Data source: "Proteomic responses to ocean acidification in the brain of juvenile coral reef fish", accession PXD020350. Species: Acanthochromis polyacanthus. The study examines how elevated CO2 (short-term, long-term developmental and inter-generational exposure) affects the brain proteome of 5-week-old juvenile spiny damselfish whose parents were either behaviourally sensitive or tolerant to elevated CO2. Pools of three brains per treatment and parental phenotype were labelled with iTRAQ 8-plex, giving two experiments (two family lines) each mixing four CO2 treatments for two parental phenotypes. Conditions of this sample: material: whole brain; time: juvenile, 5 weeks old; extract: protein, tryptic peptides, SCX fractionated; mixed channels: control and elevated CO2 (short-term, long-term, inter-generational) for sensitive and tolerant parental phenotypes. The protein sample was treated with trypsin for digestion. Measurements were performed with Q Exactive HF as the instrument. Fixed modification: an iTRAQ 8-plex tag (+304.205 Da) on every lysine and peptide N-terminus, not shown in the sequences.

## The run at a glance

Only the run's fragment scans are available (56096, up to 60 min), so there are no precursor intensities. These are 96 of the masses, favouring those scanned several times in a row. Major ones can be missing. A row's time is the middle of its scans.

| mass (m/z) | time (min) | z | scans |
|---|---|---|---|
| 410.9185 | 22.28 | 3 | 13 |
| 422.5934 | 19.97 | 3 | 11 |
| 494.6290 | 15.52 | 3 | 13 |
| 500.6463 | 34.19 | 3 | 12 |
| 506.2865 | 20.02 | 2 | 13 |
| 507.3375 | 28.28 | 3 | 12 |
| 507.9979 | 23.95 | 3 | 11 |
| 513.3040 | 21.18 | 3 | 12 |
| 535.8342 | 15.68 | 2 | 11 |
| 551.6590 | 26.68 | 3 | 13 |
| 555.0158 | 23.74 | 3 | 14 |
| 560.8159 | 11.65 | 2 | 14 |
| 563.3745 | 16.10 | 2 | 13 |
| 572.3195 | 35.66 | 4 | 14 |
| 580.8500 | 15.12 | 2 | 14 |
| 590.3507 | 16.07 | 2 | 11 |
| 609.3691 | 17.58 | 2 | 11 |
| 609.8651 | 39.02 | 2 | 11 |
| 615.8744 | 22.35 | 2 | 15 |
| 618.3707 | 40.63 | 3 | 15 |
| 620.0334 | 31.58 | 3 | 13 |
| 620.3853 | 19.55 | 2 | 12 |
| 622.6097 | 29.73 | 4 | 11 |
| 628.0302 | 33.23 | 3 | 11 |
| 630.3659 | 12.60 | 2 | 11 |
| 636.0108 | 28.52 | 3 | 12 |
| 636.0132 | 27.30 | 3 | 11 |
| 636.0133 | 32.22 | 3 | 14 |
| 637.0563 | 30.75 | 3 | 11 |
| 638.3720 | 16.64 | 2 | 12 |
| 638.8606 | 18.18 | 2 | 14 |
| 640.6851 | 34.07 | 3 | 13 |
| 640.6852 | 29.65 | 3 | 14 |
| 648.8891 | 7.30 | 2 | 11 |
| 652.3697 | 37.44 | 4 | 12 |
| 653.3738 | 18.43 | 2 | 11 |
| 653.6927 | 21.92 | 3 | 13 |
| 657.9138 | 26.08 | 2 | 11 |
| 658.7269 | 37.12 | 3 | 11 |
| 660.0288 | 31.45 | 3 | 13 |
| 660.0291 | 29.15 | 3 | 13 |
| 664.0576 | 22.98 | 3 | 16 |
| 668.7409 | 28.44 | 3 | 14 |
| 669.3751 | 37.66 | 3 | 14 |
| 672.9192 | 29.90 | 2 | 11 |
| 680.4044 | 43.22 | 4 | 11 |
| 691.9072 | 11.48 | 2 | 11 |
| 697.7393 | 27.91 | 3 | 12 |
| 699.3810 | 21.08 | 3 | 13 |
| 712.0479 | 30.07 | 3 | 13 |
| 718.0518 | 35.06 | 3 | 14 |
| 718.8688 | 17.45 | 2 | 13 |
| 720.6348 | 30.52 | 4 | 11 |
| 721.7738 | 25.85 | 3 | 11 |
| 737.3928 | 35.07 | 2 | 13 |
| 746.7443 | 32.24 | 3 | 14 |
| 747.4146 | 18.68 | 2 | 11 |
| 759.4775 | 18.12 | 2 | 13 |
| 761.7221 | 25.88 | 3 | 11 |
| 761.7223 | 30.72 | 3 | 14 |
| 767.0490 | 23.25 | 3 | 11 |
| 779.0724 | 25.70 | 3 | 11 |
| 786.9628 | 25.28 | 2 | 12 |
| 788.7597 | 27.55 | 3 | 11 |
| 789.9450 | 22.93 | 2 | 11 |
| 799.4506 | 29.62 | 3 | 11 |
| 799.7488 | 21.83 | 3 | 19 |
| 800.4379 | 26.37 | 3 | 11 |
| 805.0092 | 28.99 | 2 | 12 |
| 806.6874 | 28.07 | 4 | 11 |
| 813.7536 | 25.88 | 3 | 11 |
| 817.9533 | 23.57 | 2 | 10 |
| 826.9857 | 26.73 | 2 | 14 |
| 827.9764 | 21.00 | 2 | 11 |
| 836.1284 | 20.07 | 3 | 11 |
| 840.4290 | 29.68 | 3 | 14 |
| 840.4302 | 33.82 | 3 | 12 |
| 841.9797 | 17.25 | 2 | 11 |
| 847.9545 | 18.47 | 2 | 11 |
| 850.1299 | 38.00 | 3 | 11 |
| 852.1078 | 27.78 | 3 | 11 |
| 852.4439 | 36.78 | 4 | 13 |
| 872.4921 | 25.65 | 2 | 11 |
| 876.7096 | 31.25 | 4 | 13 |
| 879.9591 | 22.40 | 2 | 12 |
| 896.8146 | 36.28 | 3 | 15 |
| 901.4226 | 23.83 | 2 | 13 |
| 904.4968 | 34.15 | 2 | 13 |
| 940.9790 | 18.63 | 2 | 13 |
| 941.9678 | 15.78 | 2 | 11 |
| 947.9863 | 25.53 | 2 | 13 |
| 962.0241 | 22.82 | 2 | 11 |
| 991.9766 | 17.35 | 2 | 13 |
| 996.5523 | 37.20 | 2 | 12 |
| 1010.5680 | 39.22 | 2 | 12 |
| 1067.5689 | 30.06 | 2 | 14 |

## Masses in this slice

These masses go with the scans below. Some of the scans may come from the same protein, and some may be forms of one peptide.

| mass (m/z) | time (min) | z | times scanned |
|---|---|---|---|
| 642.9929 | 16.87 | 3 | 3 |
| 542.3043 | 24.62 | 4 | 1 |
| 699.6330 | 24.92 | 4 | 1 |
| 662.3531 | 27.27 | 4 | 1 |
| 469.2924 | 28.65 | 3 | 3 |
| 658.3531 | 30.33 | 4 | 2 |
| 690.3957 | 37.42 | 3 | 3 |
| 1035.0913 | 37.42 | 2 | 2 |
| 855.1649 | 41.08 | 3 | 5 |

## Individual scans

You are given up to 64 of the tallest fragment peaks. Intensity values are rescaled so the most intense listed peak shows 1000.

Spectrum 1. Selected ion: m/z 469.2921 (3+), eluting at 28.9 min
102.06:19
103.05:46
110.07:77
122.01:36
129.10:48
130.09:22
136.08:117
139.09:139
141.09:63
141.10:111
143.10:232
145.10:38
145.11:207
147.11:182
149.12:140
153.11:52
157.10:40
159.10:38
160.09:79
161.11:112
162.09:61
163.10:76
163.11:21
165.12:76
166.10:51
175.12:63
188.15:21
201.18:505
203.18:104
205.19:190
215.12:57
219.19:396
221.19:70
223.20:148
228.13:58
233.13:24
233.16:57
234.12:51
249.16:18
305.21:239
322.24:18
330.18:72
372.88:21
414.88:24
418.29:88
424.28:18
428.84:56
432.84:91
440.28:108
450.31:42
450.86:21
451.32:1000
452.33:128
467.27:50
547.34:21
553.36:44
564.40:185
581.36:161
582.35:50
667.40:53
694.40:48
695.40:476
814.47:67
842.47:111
Leading candidate: unidentified

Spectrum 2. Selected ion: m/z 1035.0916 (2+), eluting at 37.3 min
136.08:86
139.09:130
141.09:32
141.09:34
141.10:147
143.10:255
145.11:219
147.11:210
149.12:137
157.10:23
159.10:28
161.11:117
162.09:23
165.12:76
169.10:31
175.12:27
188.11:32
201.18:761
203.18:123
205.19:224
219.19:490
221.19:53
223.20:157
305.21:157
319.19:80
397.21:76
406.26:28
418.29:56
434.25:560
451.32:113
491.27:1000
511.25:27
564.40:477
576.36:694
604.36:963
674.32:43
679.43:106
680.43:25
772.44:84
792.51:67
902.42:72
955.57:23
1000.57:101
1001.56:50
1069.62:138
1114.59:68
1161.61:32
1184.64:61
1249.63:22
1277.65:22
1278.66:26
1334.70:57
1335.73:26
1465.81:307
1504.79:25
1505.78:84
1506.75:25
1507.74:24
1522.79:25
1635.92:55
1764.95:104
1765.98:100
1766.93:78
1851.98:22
Leading candidate: EGIPALDNYLDKL
Confidence: 99%
Protein: Eukaryotic translation elongation factor 2b (A0A3Q1GSM5)
Annotation:
136.08  imm. Y
141.10  int PA-28
169.10  int PA
305.21  cleaved tag
397.21  int PALD
406.26  a1
434.25  b1
491.27  b2
511.25  int PALDN
564.40  y2
576.36  a3
604.36  b3
679.43  y3
772.44  b5
792.51  y4
955.57  y5
1000.57  b7
1069.62  y6
1114.59  b8
1184.64  y7
1277.65  b9
1278.66  b9 13C
1465.81  y10
1505.78  b11
1635.92  y12

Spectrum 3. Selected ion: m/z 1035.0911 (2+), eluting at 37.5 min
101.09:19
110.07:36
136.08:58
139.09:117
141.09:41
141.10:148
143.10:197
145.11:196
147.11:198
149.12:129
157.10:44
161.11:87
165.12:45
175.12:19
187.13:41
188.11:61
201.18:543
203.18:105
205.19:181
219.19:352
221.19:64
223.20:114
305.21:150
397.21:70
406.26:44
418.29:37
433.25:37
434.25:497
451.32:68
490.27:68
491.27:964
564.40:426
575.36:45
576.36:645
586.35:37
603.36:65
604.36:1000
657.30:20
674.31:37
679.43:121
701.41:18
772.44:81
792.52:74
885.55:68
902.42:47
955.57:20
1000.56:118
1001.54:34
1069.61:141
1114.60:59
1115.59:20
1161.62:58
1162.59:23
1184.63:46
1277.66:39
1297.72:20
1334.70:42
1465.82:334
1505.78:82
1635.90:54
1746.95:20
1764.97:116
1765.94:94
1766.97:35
The same precursor as scan 2 and at about the same time. Recurring here: scan 2's y2, y3, y4, y5, y6, y7, y10 and y12.
Leading candidate: EGIPALDNYLDKL
Confidence: 99%
Protein: Eukaryotic translation elongation factor 2b (A0A3Q1GSM5)
Annotation:
136.08  imm. Y
305.21  cleaved tag
397.21  int PALD
406.26  a1
434.25  b1
491.27  b2
564.40  y2
576.36  a3
586.35  b3-18
604.36  b3
674.31  int PALDNY
679.43  y3
701.41  b4
772.44  b5
792.52  y4
955.57  y5
1000.56  b7
1069.61  y6
1114.60  b8
1184.63  y7
1277.66  b9
1297.72  y8
1465.82  y10
1505.78  b11
1635.90  y12

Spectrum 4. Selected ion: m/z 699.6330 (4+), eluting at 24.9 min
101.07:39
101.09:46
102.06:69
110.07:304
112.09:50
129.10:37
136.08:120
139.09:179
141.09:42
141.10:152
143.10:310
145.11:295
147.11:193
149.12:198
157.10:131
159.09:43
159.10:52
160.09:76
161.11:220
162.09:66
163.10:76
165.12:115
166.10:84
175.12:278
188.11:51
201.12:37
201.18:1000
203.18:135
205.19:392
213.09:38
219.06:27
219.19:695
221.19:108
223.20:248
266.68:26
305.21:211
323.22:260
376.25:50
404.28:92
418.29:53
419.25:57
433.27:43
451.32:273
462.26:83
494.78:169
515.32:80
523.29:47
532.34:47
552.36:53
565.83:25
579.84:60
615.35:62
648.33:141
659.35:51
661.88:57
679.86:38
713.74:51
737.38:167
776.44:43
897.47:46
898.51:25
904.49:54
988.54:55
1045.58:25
Leading candidate: ARPFPDGLAEDIEKGEVTSR
Confidence: 99%
Protein: Eukaryotic translation elongation factor 2b (A0A3Q1GSM5)
Annotation:
102.06  imm. E
112.09  imm. R-17
175.12  y1
266.68  b2^2+
305.21  cleaved tag
376.25  b1
462.26  y4
494.78  b6^2+
515.32  b2-17
523.29  b7^2+
532.34  b2
579.84  b8^2+
615.35  b9^2+
648.33  y6
661.88  y9^2+
679.86  b10^2+
737.38  b11^2+
904.49  y14^2+
988.54  b6
1045.58  b7

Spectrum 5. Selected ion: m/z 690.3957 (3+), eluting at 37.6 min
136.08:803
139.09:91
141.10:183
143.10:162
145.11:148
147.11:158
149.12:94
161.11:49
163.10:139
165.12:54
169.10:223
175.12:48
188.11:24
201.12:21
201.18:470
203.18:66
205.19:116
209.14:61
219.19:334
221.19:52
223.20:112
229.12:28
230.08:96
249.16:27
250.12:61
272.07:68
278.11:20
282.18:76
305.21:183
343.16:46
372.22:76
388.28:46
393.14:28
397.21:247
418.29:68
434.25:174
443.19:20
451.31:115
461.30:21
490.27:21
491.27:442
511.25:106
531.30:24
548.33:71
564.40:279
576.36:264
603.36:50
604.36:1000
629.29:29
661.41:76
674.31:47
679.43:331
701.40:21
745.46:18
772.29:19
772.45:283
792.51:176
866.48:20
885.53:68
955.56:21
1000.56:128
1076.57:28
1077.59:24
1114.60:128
Same neutral mass as scan 3, at another charge and at about the same time. The peaks in common include that scan's b2, b3, b5, b7, b8, y2, y3 and y4.
Leading candidate: EGIPALDNYLDKL
Confidence: 99%
Protein: Eukaryotic translation elongation factor 2b (A0A3Q1GSM5)
Annotation:
136.08  imm. Y
141.10  int PA-28
169.10  int PA
201.12  int LD-28
229.12  int LD
230.08  int DN
250.12  int NY-28
278.11  int NY
282.18  int IPA
305.21  cleaved tag
343.16  int LDN
393.14  int DNY
397.21  int PALD
434.25  b1
491.27  b2
511.25  int PALDN
548.33  int DK
564.40  y2
576.36  a3
604.36  b3
661.41  y3-18
674.31  int PALDNY
679.43  y3
772.45  b5
792.51  y4
885.53  b6
1000.56  b7
1114.60  b8

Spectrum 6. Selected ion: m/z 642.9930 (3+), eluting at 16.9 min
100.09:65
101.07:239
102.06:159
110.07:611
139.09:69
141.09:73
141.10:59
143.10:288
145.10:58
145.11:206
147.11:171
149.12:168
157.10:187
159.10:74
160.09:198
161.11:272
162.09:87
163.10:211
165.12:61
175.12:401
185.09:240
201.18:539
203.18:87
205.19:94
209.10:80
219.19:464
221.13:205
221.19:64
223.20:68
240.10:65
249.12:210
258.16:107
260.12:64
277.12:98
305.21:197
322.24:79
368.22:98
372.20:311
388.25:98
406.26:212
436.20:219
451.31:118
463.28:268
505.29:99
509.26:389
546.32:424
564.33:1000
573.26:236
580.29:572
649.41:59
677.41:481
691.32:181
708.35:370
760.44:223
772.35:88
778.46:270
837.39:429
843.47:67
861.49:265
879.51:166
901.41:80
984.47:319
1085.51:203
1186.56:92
Leading candidate: TGTITTFEQAHNM[Oxidation]R
Confidence: 99%
Protein: Eukaryotic translation elongation factor 2b (A0A3Q1GSM5)
Annotation:
101.07  imm. Q
102.06  imm. E
110.07  imm. H
175.12  y1
258.16  y2-64
305.21  cleaved tag
372.20  y3-64
406.26  b1
436.20  y3
463.28  b2
509.26  y4-64
546.32  b3-18
564.33  b3
573.26  y4
580.29  y5-64
677.41  b4
708.35  y6-64
760.44  b5-18
772.35  y6
778.46  b5
837.39  y7-64
861.49  b6-18
879.51  b6
901.41  y7
984.47  y8-64
1085.51  y9-64
1186.56  y10-64

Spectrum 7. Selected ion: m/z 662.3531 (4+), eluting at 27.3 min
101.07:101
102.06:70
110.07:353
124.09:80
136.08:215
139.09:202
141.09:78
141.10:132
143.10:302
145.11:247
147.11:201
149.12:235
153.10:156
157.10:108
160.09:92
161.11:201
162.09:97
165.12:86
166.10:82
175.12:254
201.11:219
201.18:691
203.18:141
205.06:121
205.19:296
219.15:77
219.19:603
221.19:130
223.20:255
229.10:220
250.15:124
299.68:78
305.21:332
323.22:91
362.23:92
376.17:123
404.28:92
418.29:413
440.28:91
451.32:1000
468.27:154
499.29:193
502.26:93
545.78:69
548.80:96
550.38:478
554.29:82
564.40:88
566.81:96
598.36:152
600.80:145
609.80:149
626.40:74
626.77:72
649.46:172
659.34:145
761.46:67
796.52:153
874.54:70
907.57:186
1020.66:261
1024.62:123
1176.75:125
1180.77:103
Leading candidate: GHVFEESQVM[Oxidation]GTPMFVVK
Confidence: 85%
Next best: GHVFEESQVMGTPM[Oxidation]FVVK 10%
Localization is not certain.
Protein: Eukaryotic translation elongation factor 2b (A0A3Q1GSM5)
Annotation, assuming the first:
101.07  imm. Q
102.06  imm. E
110.07  imm. H
250.15  b2^2+
299.68  b3^2+
305.21  cleaved tag
362.23  b1
376.17  int PMF
451.32  y1
499.29  b2
502.26  b6^2+
545.78  b7^2+
550.38  y2
598.36  b3
600.80  b8-18^2+
609.80  b8^2+
649.46  y3
659.34  b9^2+
796.52  y4
1024.62  y6

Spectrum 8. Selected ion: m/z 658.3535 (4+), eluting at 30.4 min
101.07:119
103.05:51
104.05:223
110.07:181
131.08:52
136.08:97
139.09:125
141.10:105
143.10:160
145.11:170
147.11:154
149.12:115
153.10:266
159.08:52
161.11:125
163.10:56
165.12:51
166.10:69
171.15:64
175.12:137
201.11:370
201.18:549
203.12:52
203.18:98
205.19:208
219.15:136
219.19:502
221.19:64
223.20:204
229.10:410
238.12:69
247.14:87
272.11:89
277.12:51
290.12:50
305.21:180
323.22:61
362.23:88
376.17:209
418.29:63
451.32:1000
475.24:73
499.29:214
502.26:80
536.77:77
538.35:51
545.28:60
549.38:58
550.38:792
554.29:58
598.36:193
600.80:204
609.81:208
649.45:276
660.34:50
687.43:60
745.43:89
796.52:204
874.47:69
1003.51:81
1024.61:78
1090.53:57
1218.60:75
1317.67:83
Compared with scan 7, this peptide measures about 16.00 Da lighter. Recurring here: scan 7's b3, b6^2+, b8^2+, y1, y2, y3, y4 and y6.
Leading candidate: GHVFEESQVMGTPMFVVK
Confidence: 99%
Protein: Eukaryotic translation elongation factor 2b (A0A3Q1GSM5)
Annotation:
101.07  imm. Q
104.05  imm. M
110.07  imm. H
131.08  int GT-28
159.08  int GT
201.11  int PM-28
219.15  int VF-28
229.10  int PM
247.14  int VF
272.11  int MGT-18
277.12  int FE
290.12  int MGT
305.21  cleaved tag
362.23  b1
376.17  int PMF
451.32  y1
475.24  int PMFV
499.29  b2
502.26  b6^2+
536.77  b7-18^2+
550.38  y2
598.36  b3
600.80  b8-18^2+
609.81  b8^2+
649.45  y3
745.43  b4
796.52  y4
874.47  b5
1003.51  b6
1024.61  y6
1090.53  b7
1218.60  b8
1317.67  b9

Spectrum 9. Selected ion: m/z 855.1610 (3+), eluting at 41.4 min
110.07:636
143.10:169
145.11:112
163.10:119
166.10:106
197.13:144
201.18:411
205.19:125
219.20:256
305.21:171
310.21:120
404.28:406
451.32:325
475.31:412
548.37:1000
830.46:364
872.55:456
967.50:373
Leading candidate: unidentified

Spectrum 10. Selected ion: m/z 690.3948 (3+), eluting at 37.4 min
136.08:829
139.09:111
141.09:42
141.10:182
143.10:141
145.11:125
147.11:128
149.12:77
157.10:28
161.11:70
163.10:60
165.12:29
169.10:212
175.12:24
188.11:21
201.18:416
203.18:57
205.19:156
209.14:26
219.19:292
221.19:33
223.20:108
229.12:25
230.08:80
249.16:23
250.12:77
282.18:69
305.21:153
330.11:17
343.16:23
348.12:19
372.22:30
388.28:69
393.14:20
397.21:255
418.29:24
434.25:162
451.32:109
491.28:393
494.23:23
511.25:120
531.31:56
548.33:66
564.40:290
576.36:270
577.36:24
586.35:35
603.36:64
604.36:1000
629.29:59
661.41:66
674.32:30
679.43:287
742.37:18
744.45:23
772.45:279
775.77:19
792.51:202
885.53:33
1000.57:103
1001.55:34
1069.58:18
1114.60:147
The same precursor as scan 5 and at about the same time. Recurring here: that scan's b2, b3, b5, b6, b8, y2, y3 and y4.
Leading candidate: EGIPALDNYLDKL
Confidence: 99%
Protein: Eukaryotic translation elongation factor 2b (A0A3Q1GSM5)
Annotation:
136.08  imm. Y
141.10  int PA-28
169.10  int PA
229.12  int LD
230.08  int DN
282.18  int IPA
305.21  cleaved tag
343.16  int LDN
393.14  int DNY
397.21  int PALD
434.25  b1
491.28  b2
511.25  int PALDN
548.33  int DK
564.40  y2
576.36  a3
586.35  b3-18
604.36  b3
661.41  y3-18
674.32  int PALDNY
679.43  y3
744.45  a5
772.45  b5
792.51  y4
885.53  b6
1114.60  b8

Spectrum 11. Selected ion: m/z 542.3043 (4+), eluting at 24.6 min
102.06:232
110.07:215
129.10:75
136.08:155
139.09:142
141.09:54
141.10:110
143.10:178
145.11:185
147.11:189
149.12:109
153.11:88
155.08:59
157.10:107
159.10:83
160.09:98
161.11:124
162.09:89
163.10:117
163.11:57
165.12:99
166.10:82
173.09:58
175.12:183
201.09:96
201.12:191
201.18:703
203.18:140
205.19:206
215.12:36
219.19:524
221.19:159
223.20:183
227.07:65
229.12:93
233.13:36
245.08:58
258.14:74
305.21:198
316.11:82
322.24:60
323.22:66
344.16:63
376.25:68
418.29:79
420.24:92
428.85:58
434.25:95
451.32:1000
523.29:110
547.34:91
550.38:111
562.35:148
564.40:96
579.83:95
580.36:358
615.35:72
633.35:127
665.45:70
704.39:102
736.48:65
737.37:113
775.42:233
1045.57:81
Against scan 4, the neutral mass is about 629.31 Da lighter. Recurring here: scan 4's b1, b7, b7^2+, b8^2+ and b9^2+.
Leading candidate: ARPFPDGLAEDIEK
Confidence: 99%
Protein: Eukaryotic translation elongation factor 2b (A0A3Q1GSM5)
Annotation:
102.06  imm. E
305.21  cleaved tag
316.11  int AED
376.25  b1
451.32  y1
523.29  b7^2+
562.35  y2-18
579.83  b8^2+
580.36  y2
615.35  b9^2+
1045.57  b7

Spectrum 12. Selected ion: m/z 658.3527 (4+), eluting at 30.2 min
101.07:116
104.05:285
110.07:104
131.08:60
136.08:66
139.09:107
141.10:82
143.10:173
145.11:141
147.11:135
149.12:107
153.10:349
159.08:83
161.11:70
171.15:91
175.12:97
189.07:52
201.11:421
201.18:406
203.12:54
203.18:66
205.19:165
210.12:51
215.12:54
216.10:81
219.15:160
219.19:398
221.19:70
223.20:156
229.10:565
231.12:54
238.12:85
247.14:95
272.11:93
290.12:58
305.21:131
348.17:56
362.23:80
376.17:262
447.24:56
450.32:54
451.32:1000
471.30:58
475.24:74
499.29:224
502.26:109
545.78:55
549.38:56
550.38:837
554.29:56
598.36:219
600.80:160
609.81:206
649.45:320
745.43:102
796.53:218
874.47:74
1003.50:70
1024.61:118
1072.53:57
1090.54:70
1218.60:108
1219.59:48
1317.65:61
The same precursor as scan 8 and at about the same time. Shared peaks include that scan's b7, b8, b8^2+, y1, y2, y3, y4 and y6.
Leading candidate: GHVFEESQVMGTPMFVVK
Confidence: 99%
Protein: Eukaryotic translation elongation factor 2b (A0A3Q1GSM5)
Annotation:
101.07  imm. Q
104.05  imm. M
110.07  imm. H
131.08  int GT-28
159.08  int GT
189.07  int MG
201.11  int PM-28
203.12  int VM-28
216.10  int SQ
219.15  int VF-28
229.10  int PM
231.12  int VM
247.14  int VF
272.11  int MGT-18
290.12  int MGT
305.21  cleaved tag
362.23  b1
376.17  int PMF
451.32  y1
471.30  a2
475.24  int PMFV
499.29  b2
502.26  b6^2+
545.78  b7^2+
550.38  y2
598.36  b3
600.80  b8-18^2+
609.81  b8^2+
649.45  y3
745.43  b4
796.53  y4
874.47  b5
1003.50  b6
1024.61  y6
1072.53  b7-18
1090.54  b7
1218.60  b8

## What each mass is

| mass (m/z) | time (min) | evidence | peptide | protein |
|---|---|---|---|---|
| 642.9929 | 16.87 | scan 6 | TGTITTFEQAHNM[Oxidation]R | Eukaryotic translation elongation factor 2b (A0A3Q1GSM5) |
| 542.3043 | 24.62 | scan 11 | ARPFPDGLAEDIEK | Eukaryotic translation elongation factor 2b (A0A3Q1GSM5) |
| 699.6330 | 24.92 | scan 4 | ARPFPDGLAEDIEKGEVTSR | Eukaryotic translation elongation factor 2b (A0A3Q1GSM5) |
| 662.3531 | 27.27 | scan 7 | GHVFEESQVM[Oxidation]GTPMFVVK (site uncertain) | Eukaryotic translation elongation factor 2b (A0A3Q1GSM5) |
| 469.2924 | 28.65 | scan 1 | unlabelled | - |
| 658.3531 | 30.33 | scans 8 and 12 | GHVFEESQVMGTPMFVVK | Eukaryotic translation elongation factor 2b (A0A3Q1GSM5) |
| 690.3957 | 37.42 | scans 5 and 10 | EGIPALDNYLDKL | Eukaryotic translation elongation factor 2b (A0A3Q1GSM5) |
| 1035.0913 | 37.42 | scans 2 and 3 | EGIPALDNYLDKL | Eukaryotic translation elongation factor 2b (A0A3Q1GSM5) |
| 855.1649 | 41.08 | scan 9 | unlabelled | - |

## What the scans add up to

- Scans 2, 3, 4, 5, 6, 7, 8, 10, 11 and 12: 5 peptides of Eukaryotic translation elongation factor 2b (A0A3Q1GSM5). These scans cover residues 483-496, 607-626, 769-786 and 847-859 of its 859 residues.